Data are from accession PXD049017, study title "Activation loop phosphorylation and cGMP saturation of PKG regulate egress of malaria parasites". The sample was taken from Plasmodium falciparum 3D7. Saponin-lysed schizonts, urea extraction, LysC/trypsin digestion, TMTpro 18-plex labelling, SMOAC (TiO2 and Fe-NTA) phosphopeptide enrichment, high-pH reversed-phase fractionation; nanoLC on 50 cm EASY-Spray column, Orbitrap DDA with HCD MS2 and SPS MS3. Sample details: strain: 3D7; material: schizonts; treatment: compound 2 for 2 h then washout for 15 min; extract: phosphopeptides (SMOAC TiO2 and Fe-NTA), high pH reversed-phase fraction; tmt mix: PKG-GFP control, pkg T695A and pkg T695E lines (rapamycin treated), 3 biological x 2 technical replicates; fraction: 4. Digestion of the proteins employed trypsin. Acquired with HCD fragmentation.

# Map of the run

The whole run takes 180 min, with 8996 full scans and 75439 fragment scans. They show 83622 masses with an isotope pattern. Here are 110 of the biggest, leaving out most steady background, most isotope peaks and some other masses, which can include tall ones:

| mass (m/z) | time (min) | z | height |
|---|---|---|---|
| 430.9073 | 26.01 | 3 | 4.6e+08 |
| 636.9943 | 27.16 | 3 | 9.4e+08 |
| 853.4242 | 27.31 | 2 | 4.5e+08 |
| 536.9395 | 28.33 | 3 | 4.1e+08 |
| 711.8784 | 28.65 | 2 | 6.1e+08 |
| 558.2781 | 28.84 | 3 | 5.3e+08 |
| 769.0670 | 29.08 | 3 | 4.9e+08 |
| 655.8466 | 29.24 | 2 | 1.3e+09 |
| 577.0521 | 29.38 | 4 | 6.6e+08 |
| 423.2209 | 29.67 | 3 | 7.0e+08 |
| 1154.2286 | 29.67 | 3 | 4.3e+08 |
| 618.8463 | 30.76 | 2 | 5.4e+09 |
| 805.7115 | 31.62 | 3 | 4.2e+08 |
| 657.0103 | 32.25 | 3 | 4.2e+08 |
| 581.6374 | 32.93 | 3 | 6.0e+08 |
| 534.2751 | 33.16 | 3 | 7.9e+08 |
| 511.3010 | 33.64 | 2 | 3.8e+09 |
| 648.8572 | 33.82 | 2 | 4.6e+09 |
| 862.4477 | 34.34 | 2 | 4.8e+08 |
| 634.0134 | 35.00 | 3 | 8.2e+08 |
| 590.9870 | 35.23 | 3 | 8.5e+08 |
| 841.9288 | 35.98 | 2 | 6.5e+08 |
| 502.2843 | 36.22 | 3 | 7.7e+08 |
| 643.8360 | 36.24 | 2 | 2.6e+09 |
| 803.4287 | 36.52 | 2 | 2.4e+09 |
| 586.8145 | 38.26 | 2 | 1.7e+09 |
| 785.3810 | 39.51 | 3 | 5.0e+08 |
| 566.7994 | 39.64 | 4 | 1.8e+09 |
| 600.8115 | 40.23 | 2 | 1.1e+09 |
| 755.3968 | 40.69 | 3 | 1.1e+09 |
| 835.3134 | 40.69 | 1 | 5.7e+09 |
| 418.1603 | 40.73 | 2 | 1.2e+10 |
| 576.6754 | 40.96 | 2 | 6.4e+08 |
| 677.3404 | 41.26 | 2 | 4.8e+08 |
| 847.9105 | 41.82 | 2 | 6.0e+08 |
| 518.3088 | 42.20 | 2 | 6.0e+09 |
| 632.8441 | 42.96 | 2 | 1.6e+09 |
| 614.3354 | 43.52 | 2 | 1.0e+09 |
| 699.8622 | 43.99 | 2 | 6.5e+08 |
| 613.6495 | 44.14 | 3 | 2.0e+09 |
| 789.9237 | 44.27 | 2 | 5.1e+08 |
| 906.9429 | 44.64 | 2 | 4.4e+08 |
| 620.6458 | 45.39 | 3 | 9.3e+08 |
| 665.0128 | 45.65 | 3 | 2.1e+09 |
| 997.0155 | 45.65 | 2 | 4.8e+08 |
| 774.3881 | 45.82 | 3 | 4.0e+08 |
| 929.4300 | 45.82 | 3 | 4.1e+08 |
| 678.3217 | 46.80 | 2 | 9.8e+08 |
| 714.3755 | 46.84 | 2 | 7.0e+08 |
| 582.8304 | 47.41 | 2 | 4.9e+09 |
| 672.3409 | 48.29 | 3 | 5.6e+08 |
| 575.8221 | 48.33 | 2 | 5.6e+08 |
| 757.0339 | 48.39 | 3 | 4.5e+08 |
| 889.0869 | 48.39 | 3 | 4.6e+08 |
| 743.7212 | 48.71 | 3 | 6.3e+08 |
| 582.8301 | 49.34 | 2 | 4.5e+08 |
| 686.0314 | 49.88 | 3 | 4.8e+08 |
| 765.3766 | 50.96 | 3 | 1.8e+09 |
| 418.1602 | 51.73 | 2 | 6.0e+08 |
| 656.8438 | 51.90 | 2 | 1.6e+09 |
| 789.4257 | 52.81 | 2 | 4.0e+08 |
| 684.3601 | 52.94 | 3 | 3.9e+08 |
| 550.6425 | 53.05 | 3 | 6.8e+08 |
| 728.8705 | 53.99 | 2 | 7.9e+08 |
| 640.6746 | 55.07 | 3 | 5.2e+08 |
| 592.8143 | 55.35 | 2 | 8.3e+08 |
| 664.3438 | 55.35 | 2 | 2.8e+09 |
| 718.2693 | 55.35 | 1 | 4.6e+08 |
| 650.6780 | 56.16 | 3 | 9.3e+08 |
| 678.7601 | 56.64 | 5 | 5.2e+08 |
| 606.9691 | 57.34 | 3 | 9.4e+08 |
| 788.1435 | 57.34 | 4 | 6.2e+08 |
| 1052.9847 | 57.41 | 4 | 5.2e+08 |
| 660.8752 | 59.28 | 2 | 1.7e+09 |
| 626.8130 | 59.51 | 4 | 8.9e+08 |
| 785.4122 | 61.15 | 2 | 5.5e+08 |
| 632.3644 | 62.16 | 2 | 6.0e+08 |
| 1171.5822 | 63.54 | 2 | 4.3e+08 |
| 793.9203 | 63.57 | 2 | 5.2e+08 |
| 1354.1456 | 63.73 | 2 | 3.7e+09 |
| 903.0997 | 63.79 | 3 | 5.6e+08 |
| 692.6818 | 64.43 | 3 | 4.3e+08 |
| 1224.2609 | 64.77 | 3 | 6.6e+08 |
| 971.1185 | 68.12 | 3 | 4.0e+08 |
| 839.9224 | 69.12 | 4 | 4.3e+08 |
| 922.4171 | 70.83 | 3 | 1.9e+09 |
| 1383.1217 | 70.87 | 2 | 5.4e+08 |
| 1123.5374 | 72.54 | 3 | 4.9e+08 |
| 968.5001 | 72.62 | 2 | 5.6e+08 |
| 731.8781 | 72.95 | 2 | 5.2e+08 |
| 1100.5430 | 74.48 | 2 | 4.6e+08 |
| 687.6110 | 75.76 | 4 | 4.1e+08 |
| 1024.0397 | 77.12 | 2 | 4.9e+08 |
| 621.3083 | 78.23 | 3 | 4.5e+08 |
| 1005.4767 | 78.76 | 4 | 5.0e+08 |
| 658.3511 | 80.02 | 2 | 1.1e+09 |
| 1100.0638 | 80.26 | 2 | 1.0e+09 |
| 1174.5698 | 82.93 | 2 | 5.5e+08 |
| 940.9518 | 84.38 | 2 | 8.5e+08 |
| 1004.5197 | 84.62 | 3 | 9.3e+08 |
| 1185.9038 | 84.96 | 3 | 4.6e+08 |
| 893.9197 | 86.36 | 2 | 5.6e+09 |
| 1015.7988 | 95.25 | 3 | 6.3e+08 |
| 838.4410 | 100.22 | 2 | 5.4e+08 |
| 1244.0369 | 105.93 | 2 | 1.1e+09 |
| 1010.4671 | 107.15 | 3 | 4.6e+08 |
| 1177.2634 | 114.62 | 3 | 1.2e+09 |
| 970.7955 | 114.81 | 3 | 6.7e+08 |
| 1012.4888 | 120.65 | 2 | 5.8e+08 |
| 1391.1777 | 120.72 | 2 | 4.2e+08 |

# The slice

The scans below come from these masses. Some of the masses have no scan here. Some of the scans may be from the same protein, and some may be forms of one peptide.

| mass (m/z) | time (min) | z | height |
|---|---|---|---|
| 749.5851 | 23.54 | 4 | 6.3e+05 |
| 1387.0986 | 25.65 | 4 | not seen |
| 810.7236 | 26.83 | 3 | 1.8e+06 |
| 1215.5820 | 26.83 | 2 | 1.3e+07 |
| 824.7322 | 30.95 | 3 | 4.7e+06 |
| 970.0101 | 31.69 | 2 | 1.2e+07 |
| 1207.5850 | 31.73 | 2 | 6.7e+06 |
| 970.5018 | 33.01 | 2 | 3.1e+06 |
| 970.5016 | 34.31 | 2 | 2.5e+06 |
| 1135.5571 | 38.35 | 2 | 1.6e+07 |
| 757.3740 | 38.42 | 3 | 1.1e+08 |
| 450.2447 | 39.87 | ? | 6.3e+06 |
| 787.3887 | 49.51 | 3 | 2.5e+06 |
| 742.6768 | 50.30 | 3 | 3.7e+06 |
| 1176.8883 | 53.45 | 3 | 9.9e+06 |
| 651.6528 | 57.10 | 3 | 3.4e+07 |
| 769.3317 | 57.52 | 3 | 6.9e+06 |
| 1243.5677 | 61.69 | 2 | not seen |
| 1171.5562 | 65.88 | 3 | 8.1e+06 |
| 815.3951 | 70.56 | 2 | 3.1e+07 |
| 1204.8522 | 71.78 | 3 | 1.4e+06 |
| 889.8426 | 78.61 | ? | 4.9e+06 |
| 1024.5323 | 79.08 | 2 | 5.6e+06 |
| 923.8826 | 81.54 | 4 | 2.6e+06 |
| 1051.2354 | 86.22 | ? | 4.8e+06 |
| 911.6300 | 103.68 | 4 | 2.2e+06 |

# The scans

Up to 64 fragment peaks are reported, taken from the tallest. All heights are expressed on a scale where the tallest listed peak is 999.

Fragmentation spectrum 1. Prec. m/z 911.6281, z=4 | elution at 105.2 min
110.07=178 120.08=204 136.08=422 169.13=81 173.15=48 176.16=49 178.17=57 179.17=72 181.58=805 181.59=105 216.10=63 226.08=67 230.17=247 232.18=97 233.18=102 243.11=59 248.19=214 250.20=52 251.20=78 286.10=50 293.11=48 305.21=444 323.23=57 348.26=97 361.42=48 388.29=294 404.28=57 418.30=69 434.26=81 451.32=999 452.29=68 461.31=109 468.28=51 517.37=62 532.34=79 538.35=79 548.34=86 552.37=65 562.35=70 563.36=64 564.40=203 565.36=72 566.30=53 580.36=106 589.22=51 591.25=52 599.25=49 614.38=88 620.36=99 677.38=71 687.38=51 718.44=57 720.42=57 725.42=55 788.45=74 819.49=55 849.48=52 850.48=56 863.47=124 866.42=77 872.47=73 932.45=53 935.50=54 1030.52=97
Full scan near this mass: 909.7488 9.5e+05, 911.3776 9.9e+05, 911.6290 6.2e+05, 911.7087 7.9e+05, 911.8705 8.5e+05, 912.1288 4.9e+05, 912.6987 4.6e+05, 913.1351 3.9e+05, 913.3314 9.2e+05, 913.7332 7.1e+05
ID: unassigned

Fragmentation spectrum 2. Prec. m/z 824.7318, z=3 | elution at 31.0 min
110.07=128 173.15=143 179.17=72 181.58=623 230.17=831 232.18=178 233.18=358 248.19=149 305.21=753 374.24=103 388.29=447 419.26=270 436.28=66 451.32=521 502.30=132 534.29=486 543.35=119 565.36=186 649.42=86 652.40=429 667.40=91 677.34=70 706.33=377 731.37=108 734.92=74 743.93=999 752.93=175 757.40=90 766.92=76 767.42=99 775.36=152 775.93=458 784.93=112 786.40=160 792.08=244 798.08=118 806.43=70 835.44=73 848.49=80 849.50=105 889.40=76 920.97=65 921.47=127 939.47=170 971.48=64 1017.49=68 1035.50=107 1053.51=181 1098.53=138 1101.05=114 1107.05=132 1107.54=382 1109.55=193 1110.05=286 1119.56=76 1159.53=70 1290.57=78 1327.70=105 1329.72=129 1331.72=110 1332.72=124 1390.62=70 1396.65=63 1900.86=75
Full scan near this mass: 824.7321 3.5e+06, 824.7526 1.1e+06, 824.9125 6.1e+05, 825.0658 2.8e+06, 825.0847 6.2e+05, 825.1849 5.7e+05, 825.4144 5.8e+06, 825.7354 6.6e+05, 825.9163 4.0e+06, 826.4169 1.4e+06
ID: [+304.2071]-NDGDS[+79.9663]NK[+304.2071]NDGDSNK[+304.2071]
ID confidence: confident
Source protein: XAP-5 DNA binding protein, putative (PF3D7_0530600, Q8I3G2)
Fragment assignments: 305.21 = whole tag, 451.32 = y1, 534.29 = b2, 652.40 = y3, 706.33 = b4, 419.26 = b1, 792.08 = precursor-H3PO4+++, 565.36 = y2, 1053.51 = y7, 939.47 = y6, 775.36 = b5-H3PO4, 921.47 = y6-H2O, 1035.50 = y7-H2O, 767.42 = y4, 889.40 = b6-H3PO4, 806.43 = y5-H2O, 920.97 = y12-H3PO4++

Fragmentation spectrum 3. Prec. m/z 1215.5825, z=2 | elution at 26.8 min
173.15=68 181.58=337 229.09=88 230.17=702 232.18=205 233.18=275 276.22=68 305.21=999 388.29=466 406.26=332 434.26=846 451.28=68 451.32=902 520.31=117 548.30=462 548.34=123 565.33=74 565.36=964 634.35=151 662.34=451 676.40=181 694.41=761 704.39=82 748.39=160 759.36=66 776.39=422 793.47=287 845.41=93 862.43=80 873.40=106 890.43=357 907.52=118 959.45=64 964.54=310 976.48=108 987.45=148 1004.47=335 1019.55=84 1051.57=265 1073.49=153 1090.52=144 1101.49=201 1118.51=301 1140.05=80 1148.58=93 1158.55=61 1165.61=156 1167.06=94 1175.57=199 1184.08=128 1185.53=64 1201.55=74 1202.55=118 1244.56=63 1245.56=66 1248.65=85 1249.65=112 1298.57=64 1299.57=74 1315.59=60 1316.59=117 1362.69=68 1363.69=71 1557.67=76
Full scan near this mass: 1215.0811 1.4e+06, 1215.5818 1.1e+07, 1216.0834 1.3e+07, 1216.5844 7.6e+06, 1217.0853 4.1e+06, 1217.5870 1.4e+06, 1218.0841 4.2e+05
ID: [+304.2071]-ENNNNNNM[+15.9949]NSGNVENK[+304.2071]
ID confidence: confident
Source protein: carbamoyl-phosphate synthase (ammonia) (PF3D7_1308200, Q8IEN3)
Fragment assignments: 305.21 = whole tag, 565.36 = y2, 451.32 = y1, 434.26 = b1, 694.41 = y3, 548.30 = b2, 662.34 = b3, 776.39 = b4, 890.43 = b5, 1004.47 = b6, 406.26 = a1, 964.54 = y6, 1118.51 = b7, 793.47 = y4, 1051.57 = y7, 1101.49 = b7-NH3, 676.40 = y3-H2O, 748.39 = a4, 1165.61 = y8, 634.35 = a3, 987.45 = b6-NH3, 1090.52 = a7, 548.34 = y2-NH3, 907.52 = y5, 520.31 = a2, 1249.65 = y9-CH4SO 13C, 976.48 = a6, 873.40 = b5-NH3, 1148.58 = y8-NH3, 229.09 = int(NN), 1248.65 = y9-CH4SO, 862.43 = a5, 1201.55 = b8-CH4SO, 1363.69 = y10-CH4SO 13C, 1362.69 = y10-CH4SO, 759.36 = b4-NH3, 1315.59 = b9-CH4SO

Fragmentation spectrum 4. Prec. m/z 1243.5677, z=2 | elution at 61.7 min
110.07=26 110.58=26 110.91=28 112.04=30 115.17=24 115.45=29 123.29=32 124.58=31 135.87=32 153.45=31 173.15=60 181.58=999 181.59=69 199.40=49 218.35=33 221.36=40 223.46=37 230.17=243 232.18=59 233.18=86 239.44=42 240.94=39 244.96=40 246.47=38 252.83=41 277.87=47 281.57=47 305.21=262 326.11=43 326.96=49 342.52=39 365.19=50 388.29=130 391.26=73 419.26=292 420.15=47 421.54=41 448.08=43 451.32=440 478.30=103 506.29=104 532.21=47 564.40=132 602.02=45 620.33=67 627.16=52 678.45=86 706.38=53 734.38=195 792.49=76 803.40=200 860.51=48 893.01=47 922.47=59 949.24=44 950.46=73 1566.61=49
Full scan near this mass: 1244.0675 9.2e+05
ID: [+304.2071]-NSNNS[+79.9663]FC[+57.0215]NNEENNLK[+304.2071]
ID confidence: confident
Source protein: carbamoyl-phosphate synthase (ammonia) (PF3D7_1308200, Q8IEN3)
Fragment assignments: 451.32 = y1, 419.26 = b1, 305.21 = whole tag, 803.40 = b5-H3PO4, 734.38 = b4, 564.40 = y2, 506.29 = b2, 478.30 = a2, 678.45 = y3, 792.49 = y4, 950.46 = b6-H3PO4, 391.26 = a1, 620.33 = b3, 706.38 = a4

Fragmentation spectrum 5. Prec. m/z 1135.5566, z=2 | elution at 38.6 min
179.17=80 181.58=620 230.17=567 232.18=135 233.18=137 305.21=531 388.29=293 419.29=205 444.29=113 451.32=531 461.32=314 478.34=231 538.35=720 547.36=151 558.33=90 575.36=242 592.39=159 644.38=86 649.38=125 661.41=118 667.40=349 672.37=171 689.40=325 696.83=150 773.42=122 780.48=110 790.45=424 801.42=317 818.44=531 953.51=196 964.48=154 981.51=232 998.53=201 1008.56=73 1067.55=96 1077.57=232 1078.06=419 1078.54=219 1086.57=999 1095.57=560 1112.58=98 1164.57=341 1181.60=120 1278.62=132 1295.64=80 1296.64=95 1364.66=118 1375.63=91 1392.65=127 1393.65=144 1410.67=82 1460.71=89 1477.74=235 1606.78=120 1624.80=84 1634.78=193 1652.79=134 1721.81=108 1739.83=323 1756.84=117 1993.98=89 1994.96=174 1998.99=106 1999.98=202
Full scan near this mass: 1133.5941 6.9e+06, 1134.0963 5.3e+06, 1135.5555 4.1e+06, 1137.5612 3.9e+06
ID: [+304.2071]-RNNEYNS[+79.9663]NNIESK[+304.2071]
ID confidence: confident
Source protein: carbamoyl-phosphate synthase (ammonia) (PF3D7_1308200, Q8IEN3)
Fragment assignments: 1086.57 = precursor-H3PO4++, 538.35 = y2, 818.44 = b4, 305.21 = whole tag, 451.32 = y1, 790.45 = a4, 667.40 = y3, 1164.57 = b7-H3PO4, 689.40 = b3, 801.42 = b4-NH3, 461.32 = b1, 575.36 = b2, 981.51 = b5, 953.51 = a5, 1634.78 = b11-H3PO4, 672.37 = b3-NH3, 964.48 = b5-NH3, 547.36 = a2, 696.83 = b9-H3PO4++, 1393.65 = b9-H3PO4 13C, 1278.62 = b8-H3PO4, 1392.65 = b9-H3PO4, 649.38 = y3-H2O, 661.41 = a3, 780.48 = y4, 1721.81 = b12-H3PO4, 558.33 = b2-NH3, 1008.56 = y6

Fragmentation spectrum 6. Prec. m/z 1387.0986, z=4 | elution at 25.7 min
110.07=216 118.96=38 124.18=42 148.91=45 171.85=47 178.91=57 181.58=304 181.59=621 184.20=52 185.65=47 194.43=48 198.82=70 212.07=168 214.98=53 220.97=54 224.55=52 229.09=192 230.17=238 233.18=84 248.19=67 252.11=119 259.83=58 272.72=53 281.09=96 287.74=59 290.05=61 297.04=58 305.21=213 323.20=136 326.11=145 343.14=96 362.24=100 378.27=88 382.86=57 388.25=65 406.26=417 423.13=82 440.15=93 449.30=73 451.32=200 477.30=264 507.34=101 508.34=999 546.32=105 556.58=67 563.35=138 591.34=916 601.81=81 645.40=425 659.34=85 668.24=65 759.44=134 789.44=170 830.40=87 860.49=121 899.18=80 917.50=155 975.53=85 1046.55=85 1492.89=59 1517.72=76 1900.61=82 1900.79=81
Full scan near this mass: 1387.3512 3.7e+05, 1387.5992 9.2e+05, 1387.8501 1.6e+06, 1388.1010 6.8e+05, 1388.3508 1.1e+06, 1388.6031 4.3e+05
ID: not identified

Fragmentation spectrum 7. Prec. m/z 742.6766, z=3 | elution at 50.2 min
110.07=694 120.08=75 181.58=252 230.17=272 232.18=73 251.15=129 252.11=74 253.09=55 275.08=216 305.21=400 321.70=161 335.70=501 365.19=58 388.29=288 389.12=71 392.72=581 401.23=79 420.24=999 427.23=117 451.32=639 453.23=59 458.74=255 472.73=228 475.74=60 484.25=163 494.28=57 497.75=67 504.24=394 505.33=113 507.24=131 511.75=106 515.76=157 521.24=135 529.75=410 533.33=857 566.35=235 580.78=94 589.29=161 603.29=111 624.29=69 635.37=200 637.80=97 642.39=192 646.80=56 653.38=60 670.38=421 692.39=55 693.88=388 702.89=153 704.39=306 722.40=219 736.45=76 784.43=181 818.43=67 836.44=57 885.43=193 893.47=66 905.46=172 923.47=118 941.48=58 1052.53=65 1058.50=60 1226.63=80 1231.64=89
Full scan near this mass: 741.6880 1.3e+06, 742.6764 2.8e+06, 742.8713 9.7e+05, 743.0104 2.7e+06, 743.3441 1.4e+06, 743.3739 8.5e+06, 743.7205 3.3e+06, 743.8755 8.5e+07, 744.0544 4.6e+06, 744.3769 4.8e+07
ID: [+304.2071]-DLHNC[+57.0215]NFSNS[+79.9663]SDK[+304.2071]
ID confidence: leaning
Alternatives: [+304.2071]-DLHNC[+57.0215]NFSNSS[+79.9663]DK[+304.2071] (doubtful)
These differ only in where the modification sits.
Source protein: carbamoyl-phosphate synthase (ammonia) (PF3D7_1308200, Q8IEN3)
Fragment assignments (first sequence): 420.24 = b1, 533.33 = b2, 110.07 = Imm-H, 451.32 = y1, 392.72 = b4++, 335.70 = b3++, 670.38 = b3, 529.75 = b6++, 305.21 = whole tag, 566.35 = y2, 472.73 = b5++, 722.40 = y4-H3PO4, 275.08 = int(NC[+57.0215]), 635.37 = y3-H2O, 642.39 = a3, 784.43 = b4, 521.24 = b6-NH3++, 251.15 = int(LH), 923.47 = y6-H3PO4, 505.33 = a2, 603.29 = b7++, 637.80 = b8-H2O++, 120.08 = Imm-F, 252.11 = int(HN), 389.12 = int(NC[+57.0215]N), 653.38 = y3, 1058.50 = b6, 365.19 = int(LHN), 836.44 = y5-H3PO4, 646.80 = b8++

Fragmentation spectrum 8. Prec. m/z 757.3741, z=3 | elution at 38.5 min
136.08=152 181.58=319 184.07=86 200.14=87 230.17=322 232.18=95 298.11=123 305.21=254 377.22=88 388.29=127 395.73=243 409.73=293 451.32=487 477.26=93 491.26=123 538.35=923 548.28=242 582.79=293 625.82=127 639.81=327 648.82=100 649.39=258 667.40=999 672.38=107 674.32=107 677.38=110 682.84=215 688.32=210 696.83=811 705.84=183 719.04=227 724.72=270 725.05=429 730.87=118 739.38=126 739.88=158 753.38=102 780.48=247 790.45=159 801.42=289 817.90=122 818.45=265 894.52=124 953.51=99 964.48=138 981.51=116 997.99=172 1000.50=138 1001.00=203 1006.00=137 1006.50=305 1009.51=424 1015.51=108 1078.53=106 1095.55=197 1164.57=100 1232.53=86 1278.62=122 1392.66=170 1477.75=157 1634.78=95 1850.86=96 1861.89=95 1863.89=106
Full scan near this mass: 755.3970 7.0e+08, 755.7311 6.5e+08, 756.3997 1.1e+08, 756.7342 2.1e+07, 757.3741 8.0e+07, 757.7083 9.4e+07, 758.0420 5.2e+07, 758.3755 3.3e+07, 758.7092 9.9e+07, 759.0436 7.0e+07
The same neutral mass as scan 5, in a different charge state and at about the same time. Shared peaks include that scan's b4, b5, y1, y2, y3 and y4.
ID: [+304.2071]-RNNEYNS[+79.9663]NNIESK[+304.2071]
ID confidence: confident
Source protein: carbamoyl-phosphate synthase (ammonia) (PF3D7_1308200, Q8IEN3)
Fragment assignments: 667.40 = y3, 538.35 = y2, 696.83 = b9-H3PO4++, 451.32 = y1, 725.05 = precursor-H3PO4+++ 13C, 639.81 = b8-H3PO4++, 409.73 = b4++, 582.79 = b7-H3PO4++, 801.42 = b4-NH3, 724.72 = precursor-H3PO4+++, 818.45 = b4, 649.39 = y3-H2O, 305.21 = whole tag, 780.48 = y4, 548.28 = b6++, 1095.55 = b6, 1392.66 = b9-H3PO4, 790.45 = a4, 136.08 = Imm-Y, 964.48 = b5-NH3, 894.52 = y5, 491.26 = b5++, 1278.62 = b8-H3PO4, 817.90 = b11-H3PO4++, 981.51 = b5, 672.38 = b3-NH3, 1078.53 = b6-NH3, 753.38 = b10-H3PO4++, 1164.57 = b7-H3PO4, 953.51 = a5, 1634.78 = b11-H3PO4

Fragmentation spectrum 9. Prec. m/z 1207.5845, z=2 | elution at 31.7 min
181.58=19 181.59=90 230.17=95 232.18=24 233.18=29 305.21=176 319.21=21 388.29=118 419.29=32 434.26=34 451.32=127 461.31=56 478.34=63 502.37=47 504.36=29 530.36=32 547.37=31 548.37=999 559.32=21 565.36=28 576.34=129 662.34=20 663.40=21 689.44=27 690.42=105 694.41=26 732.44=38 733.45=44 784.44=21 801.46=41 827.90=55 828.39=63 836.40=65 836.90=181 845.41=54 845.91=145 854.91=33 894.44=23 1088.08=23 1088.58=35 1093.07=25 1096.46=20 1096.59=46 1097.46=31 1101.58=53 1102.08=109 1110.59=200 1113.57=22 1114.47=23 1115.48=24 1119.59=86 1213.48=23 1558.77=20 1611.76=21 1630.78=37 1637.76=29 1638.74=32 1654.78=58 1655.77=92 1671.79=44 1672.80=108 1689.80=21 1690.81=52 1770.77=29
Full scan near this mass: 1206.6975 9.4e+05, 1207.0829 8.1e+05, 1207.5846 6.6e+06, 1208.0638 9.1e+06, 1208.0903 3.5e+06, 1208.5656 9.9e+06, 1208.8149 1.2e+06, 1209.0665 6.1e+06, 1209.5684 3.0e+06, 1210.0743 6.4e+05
Compared with scan 3, this peptide measures about 16.00 Da lighter. The peaks in common include scan 3's b1, b3, y1, y2 and y3.
ID: [+304.2071]-ENNNNNNMNSGNVENK[+304.2071]
ID confidence: fairly confident
Source protein: carbamoyl-phosphate synthase (ammonia) (PF3D7_1308200, Q8IEN3)
Fragment assignments: 305.21 = whole tag, 451.32 = y1, 434.26 = b1, 565.36 = y2, 694.41 = y3, 662.34 = b3

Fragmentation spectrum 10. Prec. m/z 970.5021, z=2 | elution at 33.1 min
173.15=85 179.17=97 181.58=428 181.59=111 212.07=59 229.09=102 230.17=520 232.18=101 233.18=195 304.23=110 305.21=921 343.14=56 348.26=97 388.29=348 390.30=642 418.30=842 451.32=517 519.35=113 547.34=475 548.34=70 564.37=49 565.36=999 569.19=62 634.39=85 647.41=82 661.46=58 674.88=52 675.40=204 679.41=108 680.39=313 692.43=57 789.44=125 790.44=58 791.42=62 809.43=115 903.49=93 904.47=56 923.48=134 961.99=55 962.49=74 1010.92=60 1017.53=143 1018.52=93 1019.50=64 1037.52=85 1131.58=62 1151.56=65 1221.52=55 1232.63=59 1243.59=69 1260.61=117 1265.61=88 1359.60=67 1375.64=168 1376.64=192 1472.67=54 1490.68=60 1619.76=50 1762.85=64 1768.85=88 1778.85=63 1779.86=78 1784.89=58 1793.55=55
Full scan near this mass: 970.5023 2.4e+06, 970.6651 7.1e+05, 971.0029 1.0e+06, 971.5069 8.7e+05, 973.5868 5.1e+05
ID: [+304.2071]-IEQNNNNEN[+0.9840]NK[+304.2071]
ID confidence: confident
Source protein: carbamoyl-phosphate synthase (ammonia) (PF3D7_1308200, Q8IEN3)
Fragment assignments: 565.36 = y2, 305.21 = whole tag, 418.30 = b1, 390.30 = a1, 451.32 = y1, 547.34 = b2, 680.39 = y3, 675.40 = b3, 1376.64 = y9-NH3, 1375.64 = b9, 1017.53 = b6, 923.48 = y5, 789.44 = b4, 1260.61 = b8, 809.43 = y4, 519.35 = a2, 229.09 = int(NN), 903.49 = b5, 1265.61 = y8, 1037.52 = y6, 647.41 = a3, 962.49 = precursor-NH3++ 13C, 548.34 = y2-NH3, 1243.59 = b8-NH3, 1151.56 = y7, 1019.50 = y6-H2O, 1131.58 = b7, 791.42 = y4-H2O, 343.14 = int(NNN), 961.99 = precursor-NH3++, 1472.67 = b10-NH3

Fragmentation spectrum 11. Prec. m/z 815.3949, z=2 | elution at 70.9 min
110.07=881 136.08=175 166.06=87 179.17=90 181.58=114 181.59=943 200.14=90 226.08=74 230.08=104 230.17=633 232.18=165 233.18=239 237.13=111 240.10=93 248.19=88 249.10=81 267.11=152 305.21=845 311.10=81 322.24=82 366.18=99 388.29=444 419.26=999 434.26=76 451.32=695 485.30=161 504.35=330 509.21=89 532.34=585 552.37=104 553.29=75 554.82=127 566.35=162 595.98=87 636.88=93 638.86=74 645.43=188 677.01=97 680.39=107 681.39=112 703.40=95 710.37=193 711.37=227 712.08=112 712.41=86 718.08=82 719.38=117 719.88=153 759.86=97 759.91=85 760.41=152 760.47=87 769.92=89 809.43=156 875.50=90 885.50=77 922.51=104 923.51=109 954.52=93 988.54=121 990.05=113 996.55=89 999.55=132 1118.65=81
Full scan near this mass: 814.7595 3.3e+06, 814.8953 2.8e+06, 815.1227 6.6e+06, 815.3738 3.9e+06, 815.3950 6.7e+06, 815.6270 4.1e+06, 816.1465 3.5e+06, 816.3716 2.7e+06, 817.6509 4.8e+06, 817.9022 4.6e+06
ID: unknown

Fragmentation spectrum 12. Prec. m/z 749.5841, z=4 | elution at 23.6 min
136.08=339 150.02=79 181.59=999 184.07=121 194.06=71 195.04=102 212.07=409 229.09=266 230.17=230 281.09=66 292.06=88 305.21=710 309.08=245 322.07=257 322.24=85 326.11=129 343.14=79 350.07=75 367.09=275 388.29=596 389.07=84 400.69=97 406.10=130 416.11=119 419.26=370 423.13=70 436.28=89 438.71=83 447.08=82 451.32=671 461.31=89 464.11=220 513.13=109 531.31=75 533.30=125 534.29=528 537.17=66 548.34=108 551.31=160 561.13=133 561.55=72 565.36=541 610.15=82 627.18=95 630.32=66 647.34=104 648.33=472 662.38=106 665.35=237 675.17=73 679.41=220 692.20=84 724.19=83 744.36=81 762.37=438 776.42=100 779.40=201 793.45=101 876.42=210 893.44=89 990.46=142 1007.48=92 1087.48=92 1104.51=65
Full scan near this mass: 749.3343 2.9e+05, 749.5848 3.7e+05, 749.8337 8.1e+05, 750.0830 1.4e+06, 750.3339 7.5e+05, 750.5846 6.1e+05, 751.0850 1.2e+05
ID: no peptide assigned

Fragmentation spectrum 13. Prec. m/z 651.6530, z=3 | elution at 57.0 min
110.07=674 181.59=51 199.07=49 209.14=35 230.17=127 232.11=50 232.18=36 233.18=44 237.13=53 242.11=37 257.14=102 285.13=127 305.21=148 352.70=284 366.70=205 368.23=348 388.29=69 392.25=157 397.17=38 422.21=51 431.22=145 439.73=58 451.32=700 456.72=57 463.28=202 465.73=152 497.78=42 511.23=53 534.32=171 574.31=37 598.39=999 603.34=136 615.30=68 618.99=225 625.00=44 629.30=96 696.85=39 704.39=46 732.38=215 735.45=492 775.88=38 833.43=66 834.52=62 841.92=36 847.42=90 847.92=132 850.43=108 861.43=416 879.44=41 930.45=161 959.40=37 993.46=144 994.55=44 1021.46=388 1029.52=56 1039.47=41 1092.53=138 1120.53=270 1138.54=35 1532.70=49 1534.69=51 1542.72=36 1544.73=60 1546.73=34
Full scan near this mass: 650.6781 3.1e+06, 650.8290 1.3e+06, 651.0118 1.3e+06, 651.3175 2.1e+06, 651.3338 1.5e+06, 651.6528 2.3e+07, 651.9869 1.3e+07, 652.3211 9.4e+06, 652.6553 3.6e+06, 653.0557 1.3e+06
ID: [+304.2071]-SAAS[+79.9663]EEC[+57.0215]VHFK[+304.2071]
ID confidence: confident
Source protein: Endoplasmic reticulum transmembrane protein (PF3D7_1429600, Q8ILG8)
Fragment assignments: 598.39 = y2, 451.32 = y1, 110.07 = Imm-H, 735.45 = y3, 861.43 = b6-H3PO4, 1021.46 = b7-H3PO4, 368.23 = y3++, 1120.53 = b8-H3PO4, 618.99 = precursor-H3PO4+++, 732.38 = b5-H3PO4, 463.28 = b2, 534.32 = b3, 392.25 = b1, 305.21 = whole tag, 603.34 = b4-H3PO4, 285.13 = int(HF), 257.14 = int(HF-CO), 629.30 = b9-H3PO4++, 834.52 = y4, 237.13 = int(VH), 994.55 = y5, 497.78 = y5++, 696.85 = y9-H3PO4++, 397.17 = int(C[+57.0215]VH), 959.40 = b6, 209.14 = int(VH-CO)

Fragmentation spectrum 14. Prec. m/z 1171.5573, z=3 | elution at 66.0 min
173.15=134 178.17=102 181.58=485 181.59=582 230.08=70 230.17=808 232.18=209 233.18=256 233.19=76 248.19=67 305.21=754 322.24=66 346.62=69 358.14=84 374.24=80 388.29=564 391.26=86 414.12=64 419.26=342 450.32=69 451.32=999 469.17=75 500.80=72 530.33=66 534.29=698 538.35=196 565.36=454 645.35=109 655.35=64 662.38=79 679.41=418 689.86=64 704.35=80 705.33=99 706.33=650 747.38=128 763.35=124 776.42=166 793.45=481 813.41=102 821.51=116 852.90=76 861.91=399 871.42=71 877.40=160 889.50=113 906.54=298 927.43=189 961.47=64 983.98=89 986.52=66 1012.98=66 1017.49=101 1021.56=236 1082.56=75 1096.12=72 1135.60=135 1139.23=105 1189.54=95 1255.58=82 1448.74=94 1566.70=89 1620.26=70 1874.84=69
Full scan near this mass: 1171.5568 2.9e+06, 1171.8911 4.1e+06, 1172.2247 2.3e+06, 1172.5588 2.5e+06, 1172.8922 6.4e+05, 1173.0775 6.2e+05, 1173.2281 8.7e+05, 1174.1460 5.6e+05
ID: [+304.2071]-NDGDGNK[+304.2071]S[+79.9663]DNDMLGQQNDLNNNK[+304.2071]
ID confidence: confident
Source protein: XAP-5 DNA binding protein, putative (PF3D7_0530600, Q8I3G2)
Fragment assignments: 451.32 = y1, 305.21 = whole tag, 534.29 = b2, 706.33 = b4, 793.45 = y4, 565.36 = y2, 679.41 = y3, 861.91 = b11-H3PO4++, 419.26 = b1, 906.54 = y5, 1021.56 = y6, 927.43 = b12-H3PO4++, 776.42 = y4-NH3, 877.40 = b6, 1135.60 = y7, 747.38 = b9-H3PO4++, 763.35 = b5, 889.50 = y5-NH3, 1189.54 = b16++, 1448.74 = y10, 983.98 = b13-H3PO4++, 391.26 = a1, 358.14 = int(QND), 662.38 = y3-NH3, 230.08 = int(DN), 689.86 = b8-H3PO4++, 961.47 = y14++, 655.35 = b7++

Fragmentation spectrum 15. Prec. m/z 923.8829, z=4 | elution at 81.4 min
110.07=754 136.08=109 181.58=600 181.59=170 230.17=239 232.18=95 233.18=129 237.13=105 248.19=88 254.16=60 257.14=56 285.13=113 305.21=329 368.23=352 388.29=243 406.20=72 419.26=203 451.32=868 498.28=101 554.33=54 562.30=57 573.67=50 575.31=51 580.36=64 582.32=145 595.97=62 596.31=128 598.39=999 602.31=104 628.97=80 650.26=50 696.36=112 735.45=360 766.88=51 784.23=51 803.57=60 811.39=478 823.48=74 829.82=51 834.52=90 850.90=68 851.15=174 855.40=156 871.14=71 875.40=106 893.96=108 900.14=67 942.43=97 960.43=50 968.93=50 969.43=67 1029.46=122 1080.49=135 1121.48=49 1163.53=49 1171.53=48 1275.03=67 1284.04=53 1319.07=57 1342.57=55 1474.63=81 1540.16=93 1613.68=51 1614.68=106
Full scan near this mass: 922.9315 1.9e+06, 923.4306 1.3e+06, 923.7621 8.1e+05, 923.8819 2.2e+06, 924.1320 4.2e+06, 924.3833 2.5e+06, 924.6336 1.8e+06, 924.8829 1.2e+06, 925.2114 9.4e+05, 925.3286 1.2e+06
Compared with scan 13, this peptide measures about 1739.57 Da heavier. Recurring here: scan 13's y1, y2, y3, y3++ and y4.
ID: [+304.2071]-NYNDMSTNNDGT[+79.9663]PRS[+79.9663]AAS[+79.9663]EEC[+57.0215]VHFK[+304.2071]
ID confidence: tentative
Alternatives: [+304.2071]-NYNDMST[+79.9663]NNDGTPRS[+79.9663]AAS[+79.9663]EEC[+57.0215]VHFK[+304.2071] (doubtful); [+304.2071]-NYNDMST[+79.9663]NNDGT[+79.9663]PRS[+79.9663]AASEEC[+57.0215]VHFK[+304.2071] (doubtful); [+304.2071]-NYNDMST[+79.9663]NNDGT[+79.9663]PRSAAS[+79.9663]EEC[+57.0215]VHFK[+304.2071] (doubtful)
These differ only in where the modification sits.
Source protein: Endoplasmic reticulum transmembrane protein (PF3D7_1429600, Q8ILG8)
Fragment assignments (first sequence): 598.39 = y2, 451.32 = y1, 110.07 = Imm-H, 811.39 = b4, 735.45 = y3, 368.23 = y3++, 305.21 = whole tag, 419.26 = b1, 582.32 = b2, 1029.46 = b6, 285.13 = int(HF), 696.36 = b3, 136.08 = Imm-Y, 237.13 = int(VH), 942.43 = b5, 834.52 = y4, 254.16 = int(PR), 562.30 = y6++, 257.14 = int(HF-CO), 554.33 = a2, 1613.68 = b12-H3PO4

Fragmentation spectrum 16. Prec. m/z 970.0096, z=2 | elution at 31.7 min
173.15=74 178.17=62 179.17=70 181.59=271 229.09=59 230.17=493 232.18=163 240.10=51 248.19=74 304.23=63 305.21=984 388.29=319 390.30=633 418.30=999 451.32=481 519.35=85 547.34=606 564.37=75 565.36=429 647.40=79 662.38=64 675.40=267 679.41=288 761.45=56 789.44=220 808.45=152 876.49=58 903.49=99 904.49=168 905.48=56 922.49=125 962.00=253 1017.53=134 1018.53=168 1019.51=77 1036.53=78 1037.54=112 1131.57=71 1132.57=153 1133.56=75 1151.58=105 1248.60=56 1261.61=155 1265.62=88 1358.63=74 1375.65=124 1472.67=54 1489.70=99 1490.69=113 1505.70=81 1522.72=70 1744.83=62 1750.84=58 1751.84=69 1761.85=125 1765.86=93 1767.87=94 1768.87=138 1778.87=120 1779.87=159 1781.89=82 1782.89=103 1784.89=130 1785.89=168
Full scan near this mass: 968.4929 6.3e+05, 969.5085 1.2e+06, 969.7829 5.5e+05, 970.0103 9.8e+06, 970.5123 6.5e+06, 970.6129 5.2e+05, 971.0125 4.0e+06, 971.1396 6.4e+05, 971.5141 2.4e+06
Compared with scan 10, the neutral mass is about 0.99 Da lighter. The peaks in common include scan 10's b2, b3, b4, b5, b6, b7, y1 and y2. Shifted by that mass: scan 10's y3 to 679.41, y4 to 808.45, y5 to 922.49, y6 to 1036.53.
ID: [+304.2071]-IEQNNNNENNK[+304.2071]
ID confidence: confident
Source protein: carbamoyl-phosphate synthase (ammonia) (PF3D7_1308200, Q8IEN3)
Fragment assignments: 418.30 = b1, 305.21 = whole tag, 390.30 = a1, 547.34 = b2, 451.32 = y1, 565.36 = y2, 679.41 = y3, 675.40 = b3, 789.44 = b4, 1018.53 = y6-H2O, 904.49 = y5-H2O, 1132.57 = y7-H2O, 808.45 = y4, 1017.53 = b6, 922.49 = y5, 1375.65 = y9-NH3, 903.49 = b5, 519.35 = a2, 647.40 = a3, 1036.53 = y6, 1019.51 = y6-NH3, 1133.56 = y7-NH3, 1131.57 = b7, 662.38 = y3-NH3, 229.09 = int(NN), 761.45 = a4

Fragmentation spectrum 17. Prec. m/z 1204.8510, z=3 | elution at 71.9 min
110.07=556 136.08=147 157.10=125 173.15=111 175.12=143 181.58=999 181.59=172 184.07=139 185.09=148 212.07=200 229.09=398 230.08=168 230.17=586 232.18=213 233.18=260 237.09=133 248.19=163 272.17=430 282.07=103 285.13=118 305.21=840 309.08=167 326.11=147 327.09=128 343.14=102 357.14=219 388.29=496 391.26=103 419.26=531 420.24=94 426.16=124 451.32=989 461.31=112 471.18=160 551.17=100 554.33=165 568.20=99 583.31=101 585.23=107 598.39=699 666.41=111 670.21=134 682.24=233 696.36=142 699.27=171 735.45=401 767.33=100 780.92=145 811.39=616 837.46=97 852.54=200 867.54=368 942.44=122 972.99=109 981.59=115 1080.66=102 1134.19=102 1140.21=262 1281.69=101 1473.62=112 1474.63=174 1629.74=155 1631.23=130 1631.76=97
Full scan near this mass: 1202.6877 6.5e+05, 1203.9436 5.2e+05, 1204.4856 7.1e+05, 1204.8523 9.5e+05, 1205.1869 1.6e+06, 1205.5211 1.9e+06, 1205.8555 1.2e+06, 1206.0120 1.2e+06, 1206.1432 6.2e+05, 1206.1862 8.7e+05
ID: [+304.2071]-NYNDMSTNNDGT[+79.9663]PRS[+79.9663]AASEEC[+57.0215]VHFK[+304.2071]
ID confidence: doubtful
Alternatives: [+304.2071]-NYNDMSTNNDGT[+79.9663]PRSAAS[+79.9663]EEC[+57.0215]VHFK[+304.2071] (doubtful); [+304.2071]-NYNDMS[+79.9663]TNNDGT[+79.9663]PRSAASEEC[+57.0215]VHFK[+304.2071] (doubtful); [+304.2071]-NYNDMSTNNDGTPRS[+79.9663]AAS[+79.9663]EEC[+57.0215]VHFK[+304.2071] (doubtful)
These differ only in where the modification sits.
Source protein: Endoplasmic reticulum transmembrane protein (PF3D7_1429600, Q8ILG8), if the peptide is right
Fragment assignments (first sequence): 451.32 = y1, 305.21 = whole tag, 598.39 = y2, 811.39 = b4, 110.07 = Imm-H, 419.26 = b1, 735.45 = y3, 1474.63 = b10 13C, 554.33 = a2, 136.08 = Imm-Y, 696.36 = b3, 942.44 = b5, 1473.62 = b10, 391.26 = a1

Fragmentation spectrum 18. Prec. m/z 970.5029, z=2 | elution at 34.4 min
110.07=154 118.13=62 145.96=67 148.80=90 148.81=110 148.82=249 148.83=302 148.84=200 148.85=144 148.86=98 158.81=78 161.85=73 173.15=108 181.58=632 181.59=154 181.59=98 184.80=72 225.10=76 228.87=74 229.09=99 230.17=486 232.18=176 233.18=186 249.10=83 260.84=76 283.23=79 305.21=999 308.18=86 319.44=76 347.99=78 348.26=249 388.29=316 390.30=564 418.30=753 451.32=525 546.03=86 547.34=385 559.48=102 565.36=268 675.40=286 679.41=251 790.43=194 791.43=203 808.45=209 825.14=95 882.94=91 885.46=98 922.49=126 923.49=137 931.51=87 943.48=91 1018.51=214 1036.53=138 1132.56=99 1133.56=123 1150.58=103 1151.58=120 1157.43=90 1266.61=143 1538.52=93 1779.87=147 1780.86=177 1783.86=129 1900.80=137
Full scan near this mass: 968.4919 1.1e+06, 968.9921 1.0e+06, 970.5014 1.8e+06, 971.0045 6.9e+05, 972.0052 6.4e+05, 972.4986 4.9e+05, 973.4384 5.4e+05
Same precursor as scan 10. A modification may sit on another residue here, which would move the fragments between the two sites. Recurring here: that scan's b1, b2, b3, y1 and y2.
ID: [+304.2071]-IEQN[+0.9840]NNNENNK[+304.2071]
ID confidence: confident
Source protein: carbamoyl-phosphate synthase (ammonia) (PF3D7_1308200, Q8IEN3)
Fragment assignments: 305.21 = whole tag, 418.30 = b1, 390.30 = a1, 451.32 = y1, 547.34 = b2, 675.40 = b3, 565.36 = y2, 679.41 = y3, 1018.51 = b6, 808.45 = y4, 790.43 = b4, 1036.53 = y6, 923.49 = y5 13C, 922.49 = y5, 1133.56 = y7-NH3, 1151.58 = y7 13C, 1150.58 = y7, 1132.56 = b7

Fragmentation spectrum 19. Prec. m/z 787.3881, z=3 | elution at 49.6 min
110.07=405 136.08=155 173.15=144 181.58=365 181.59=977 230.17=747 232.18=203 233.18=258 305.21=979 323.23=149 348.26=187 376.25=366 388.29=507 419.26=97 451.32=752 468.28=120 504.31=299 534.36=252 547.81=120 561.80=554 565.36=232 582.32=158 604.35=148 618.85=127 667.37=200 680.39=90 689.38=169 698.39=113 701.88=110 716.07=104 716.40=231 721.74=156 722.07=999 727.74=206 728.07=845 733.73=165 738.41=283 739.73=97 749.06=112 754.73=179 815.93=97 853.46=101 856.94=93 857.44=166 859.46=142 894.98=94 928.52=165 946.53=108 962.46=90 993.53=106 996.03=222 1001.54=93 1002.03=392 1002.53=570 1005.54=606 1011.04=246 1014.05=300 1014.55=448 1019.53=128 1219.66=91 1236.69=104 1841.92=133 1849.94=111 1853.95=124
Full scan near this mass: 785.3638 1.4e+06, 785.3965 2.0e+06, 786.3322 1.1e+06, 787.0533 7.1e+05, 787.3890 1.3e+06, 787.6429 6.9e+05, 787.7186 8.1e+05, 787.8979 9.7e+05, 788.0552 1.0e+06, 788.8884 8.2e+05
ID: unknown

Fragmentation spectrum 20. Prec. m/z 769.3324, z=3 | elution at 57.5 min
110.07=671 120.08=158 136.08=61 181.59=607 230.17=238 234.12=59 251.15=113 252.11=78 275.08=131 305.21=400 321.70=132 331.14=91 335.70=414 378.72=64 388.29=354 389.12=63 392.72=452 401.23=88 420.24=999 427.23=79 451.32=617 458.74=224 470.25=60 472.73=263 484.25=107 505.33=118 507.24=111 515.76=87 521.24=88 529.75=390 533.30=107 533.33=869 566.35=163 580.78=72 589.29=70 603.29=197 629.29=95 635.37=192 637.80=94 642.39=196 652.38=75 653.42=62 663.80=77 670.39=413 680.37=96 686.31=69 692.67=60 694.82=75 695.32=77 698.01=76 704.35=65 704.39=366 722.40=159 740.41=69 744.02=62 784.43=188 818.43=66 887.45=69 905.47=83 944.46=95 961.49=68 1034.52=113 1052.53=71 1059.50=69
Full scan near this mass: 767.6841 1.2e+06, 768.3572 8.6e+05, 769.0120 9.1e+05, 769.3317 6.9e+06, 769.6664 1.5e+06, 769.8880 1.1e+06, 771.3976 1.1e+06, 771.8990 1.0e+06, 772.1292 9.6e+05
ID: [+304.2071]-DLHNC[+57.0215]NFS[+79.9663]NSS[+79.9663]DK[+304.2071]
ID confidence: fairly confident
Alternatives: [+304.2071]-DLHNC[+57.0215]NFS[+79.9663]NS[+79.9663]SDK[+304.2071] (doubtful)
These differ only in where the modification sits.
Source protein: carbamoyl-phosphate synthase (ammonia) (PF3D7_1308200, Q8IEN3)
Fragment assignments (first sequence): 420.24 = b1, 533.33 = b2, 110.07 = Imm-H, 451.32 = y1, 392.72 = b4++, 335.70 = b3++, 670.39 = b3, 305.21 = whole tag, 529.75 = b6++, 472.73 = b5++, 603.29 = b7++, 642.39 = a3, 635.37 = y3-H3PO4, 784.43 = b4, 566.35 = y2, 722.40 = y4-H3PO4, 120.08 = Imm-F, 275.08 = int(NC[+57.0215]), 505.33 = a2, 251.15 = int(LH), 944.46 = b5, 637.80 = b8-H3PO4++, 521.24 = b6-NH3++, 252.11 = int(HN), 695.32 = b9-H3PO4++ 13C, 694.82 = b9-H3PO4++, 652.38 = b3-H2O, 389.12 = int(NC[+57.0215]N)

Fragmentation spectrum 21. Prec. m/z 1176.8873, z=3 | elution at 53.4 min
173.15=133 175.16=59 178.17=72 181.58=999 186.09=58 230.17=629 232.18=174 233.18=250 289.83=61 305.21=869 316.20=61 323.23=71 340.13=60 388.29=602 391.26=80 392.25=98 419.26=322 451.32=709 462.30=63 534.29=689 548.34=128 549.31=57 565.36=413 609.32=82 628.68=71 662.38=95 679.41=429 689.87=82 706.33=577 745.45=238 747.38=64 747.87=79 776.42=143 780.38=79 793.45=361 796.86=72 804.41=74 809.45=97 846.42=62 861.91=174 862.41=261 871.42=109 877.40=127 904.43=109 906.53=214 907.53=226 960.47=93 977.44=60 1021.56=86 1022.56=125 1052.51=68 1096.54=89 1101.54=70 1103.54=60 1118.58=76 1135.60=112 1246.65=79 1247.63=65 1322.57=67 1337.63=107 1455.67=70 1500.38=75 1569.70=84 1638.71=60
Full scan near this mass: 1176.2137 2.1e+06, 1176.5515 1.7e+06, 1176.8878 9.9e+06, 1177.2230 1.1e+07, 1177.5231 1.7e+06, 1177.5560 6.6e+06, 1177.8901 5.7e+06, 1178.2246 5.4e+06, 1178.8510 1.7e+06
Relative to scan 14, the neutral mass is about 15.99 Da heavier. The peaks in common include scan 14's b6, y1, y2, y3, y4, y5, y6 and y7.
ID: [+304.2071]-NDGDGNK[+304.2071]S[+79.9663]DNDM[+15.9949]LGQQNDLNNNK[+304.2071]
ID confidence: confident
Source protein: XAP-5 DNA binding protein, putative (PF3D7_0530600, Q8I3G2)
Fragment assignments: 305.21 = whole tag, 451.32 = y1, 534.29 = b2, 706.33 = b4, 679.41 = y3, 565.36 = y2, 793.45 = y4, 419.26 = b1, 862.41 = b11-H3PO4++ 13C, 907.53 = y5 13C, 906.53 = y5, 861.91 = b11-H3PO4++, 776.42 = y4-NH3, 548.34 = y2-NH3, 877.40 = b6, 1135.60 = y7, 662.38 = y3-NH3, 1021.56 = y6, 689.87 = b8-H3PO4++, 391.26 = a1, 747.87 = b9-H3PO4++ 13C, 1246.65 = y8-NH3, 1118.58 = y7-NH3, 747.38 = b9-H3PO4++, 846.42 = y12-NH3++, 186.09 = int(GQ)

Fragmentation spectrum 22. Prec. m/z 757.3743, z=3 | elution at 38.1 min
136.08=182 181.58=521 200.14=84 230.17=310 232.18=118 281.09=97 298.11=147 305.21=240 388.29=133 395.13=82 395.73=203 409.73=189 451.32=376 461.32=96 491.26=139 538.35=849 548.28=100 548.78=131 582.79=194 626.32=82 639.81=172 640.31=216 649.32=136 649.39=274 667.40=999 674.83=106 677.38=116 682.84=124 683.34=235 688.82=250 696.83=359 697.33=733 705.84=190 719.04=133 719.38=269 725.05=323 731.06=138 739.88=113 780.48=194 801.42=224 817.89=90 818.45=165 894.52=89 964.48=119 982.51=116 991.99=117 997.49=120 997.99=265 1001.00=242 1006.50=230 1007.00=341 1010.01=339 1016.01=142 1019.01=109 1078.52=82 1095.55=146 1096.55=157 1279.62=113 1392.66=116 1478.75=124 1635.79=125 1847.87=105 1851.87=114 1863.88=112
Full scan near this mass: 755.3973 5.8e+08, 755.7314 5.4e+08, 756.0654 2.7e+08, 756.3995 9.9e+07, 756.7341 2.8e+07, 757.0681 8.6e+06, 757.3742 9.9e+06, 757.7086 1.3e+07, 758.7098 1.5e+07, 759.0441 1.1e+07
The same precursor as scan 8 and at about the same time. The peaks in common include that scan's b5++, b6, b6++, y1, y2, y3, y4 and y5.
ID: [+304.2071]-RNNEYNS[+79.9663]NNIESK[+304.2071]
ID confidence: confident
Source protein: carbamoyl-phosphate synthase (ammonia) (PF3D7_1308200, Q8IEN3)
Fragment assignments: 667.40 = y3, 538.35 = y2, 451.32 = y1, 696.83 = b9-H3PO4++, 649.39 = y3-H2O, 305.21 = whole tag, 801.42 = b4-NH3, 640.31 = b8-H3PO4++ 13C, 582.79 = b7-H3PO4++, 780.48 = y4, 409.73 = b4++, 136.08 = Imm-Y, 639.81 = b8-H3PO4++, 818.45 = b4, 1096.55 = b6 13C, 1095.55 = b6, 491.26 = b5++, 548.78 = b6++ 13C, 964.48 = b5-NH3, 1392.66 = b9-H3PO4, 548.28 = b6++, 461.32 = b1, 817.89 = b11-H3PO4++, 894.52 = y5, 1078.52 = b6-NH3

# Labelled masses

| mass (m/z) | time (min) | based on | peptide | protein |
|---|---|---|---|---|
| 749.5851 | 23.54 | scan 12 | unknown | - |
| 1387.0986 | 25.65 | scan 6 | unknown | - |
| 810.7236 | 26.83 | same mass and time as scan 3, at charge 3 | [+304.2071]-ENNNNNNM[+15.9949]NSGNVENK[+304.2071] | carbamoyl-phosphate synthase (ammonia) (Q8IEN3) |
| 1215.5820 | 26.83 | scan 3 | [+304.2071]-ENNNNNNM[+15.9949]NSGNVENK[+304.2071] | carbamoyl-phosphate synthase (ammonia) (Q8IEN3) |
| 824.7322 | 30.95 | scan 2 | [+304.2071]-NDGDS[+79.9663]NK[+304.2071]NDGDSNK[+304.2071] | XAP-5 DNA binding protein, putative (Q8I3G2) |
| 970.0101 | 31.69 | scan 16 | [+304.2071]-IEQNNNNENNK[+304.2071] | carbamoyl-phosphate synthase (ammonia) (Q8IEN3) |
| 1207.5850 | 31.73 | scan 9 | [+304.2071]-ENNNNNNMNSGNVENK[+304.2071] | carbamoyl-phosphate synthase (ammonia) (Q8IEN3) |
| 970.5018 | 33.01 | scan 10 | [+304.2071]-IEQNNNNEN[+0.9840]NK[+304.2071] | carbamoyl-phosphate synthase (ammonia) (Q8IEN3) |
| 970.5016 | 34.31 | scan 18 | [+304.2071]-IEQN[+0.9840]NNNENNK[+304.2071] | carbamoyl-phosphate synthase (ammonia) (Q8IEN3) |
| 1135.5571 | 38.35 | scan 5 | [+304.2071]-RNNEYNS[+79.9663]NNIESK[+304.2071] | carbamoyl-phosphate synthase (ammonia) (Q8IEN3) |
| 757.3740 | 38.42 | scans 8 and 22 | [+304.2071]-RNNEYNS[+79.9663]NNIESK[+304.2071] | carbamoyl-phosphate synthase (ammonia) (Q8IEN3) |
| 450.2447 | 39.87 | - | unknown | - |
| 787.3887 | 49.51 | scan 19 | unknown | - |
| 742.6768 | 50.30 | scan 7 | [+304.2071]-DLHNC[+57.0215]NFSNS[+79.9663]SDK[+304.2071] (site uncertain) | carbamoyl-phosphate synthase (ammonia) (Q8IEN3) |
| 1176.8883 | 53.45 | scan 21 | [+304.2071]-NDGDGNK[+304.2071]S[+79.9663]DNDM[+15.9949]LGQQNDLNNNK[+304.2071] | XAP-5 DNA binding protein, putative (Q8I3G2) |
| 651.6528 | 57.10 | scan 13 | [+304.2071]-SAAS[+79.9663]EEC[+57.0215]VHFK[+304.2071] | Endoplasmic reticulum transmembrane protein (Q8ILG8) |
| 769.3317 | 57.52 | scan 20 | [+304.2071]-DLHNC[+57.0215]NFS[+79.9663]NSS[+79.9663]DK[+304.2071] (site uncertain) | carbamoyl-phosphate synthase (ammonia) (Q8IEN3) |
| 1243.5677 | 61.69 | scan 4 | [+304.2071]-NSNNS[+79.9663]FC[+57.0215]NNEENNLK[+304.2071] | carbamoyl-phosphate synthase (ammonia) (Q8IEN3) |
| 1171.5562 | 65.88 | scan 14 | [+304.2071]-NDGDGNK[+304.2071]S[+79.9663]DNDMLGQQNDLNNNK[+304.2071] | XAP-5 DNA binding protein, putative (Q8I3G2) |
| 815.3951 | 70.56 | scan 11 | unknown | - |
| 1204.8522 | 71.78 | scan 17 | [+304.2071]-NYNDMSTNNDGT[+79.9663]PRS[+79.9663]AASEEC[+57.0215]VHFK[+304.2071] (only a guess) | Endoplasmic reticulum transmembrane protein (Q8ILG8), if the peptide is right |
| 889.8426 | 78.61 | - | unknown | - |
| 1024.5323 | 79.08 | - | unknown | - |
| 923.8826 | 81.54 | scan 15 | [+304.2071]-NYNDMSTNNDGT[+79.9663]PRS[+79.9663]AAS[+79.9663]EEC[+57.0215]VHFK[+304.2071] (site uncertain) | Endoplasmic reticulum transmembrane protein (Q8ILG8) |
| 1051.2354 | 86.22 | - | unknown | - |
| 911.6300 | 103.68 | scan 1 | unknown | - |

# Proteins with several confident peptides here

- Scans 2, 14 and 21: 2 peptides of XAP-5 DNA binding protein, putative (PF3D7_0530600, Q8I3G2). These scans cover residues 150-163 and 206-228 of its 447 residues.
- Scans 3, 4, 5, 7, 8, 9, 10, 16, 18, 20 and 22: 5 peptides of carbamoyl-phosphate synthase (ammonia) (PF3D7_1308200, Q8IEN3). These scans cover residues 58-72, 324-336, 387-397, 1280-1295 and 1689-1701 of its 2375 residues.
- Scans 13 and 15: 2 peptides of Endoplasmic reticulum transmembrane protein (PF3D7_1429600, Q8ILG8). These scans cover residues 176-200 of its 219 residues. Scan 17 may belong here too.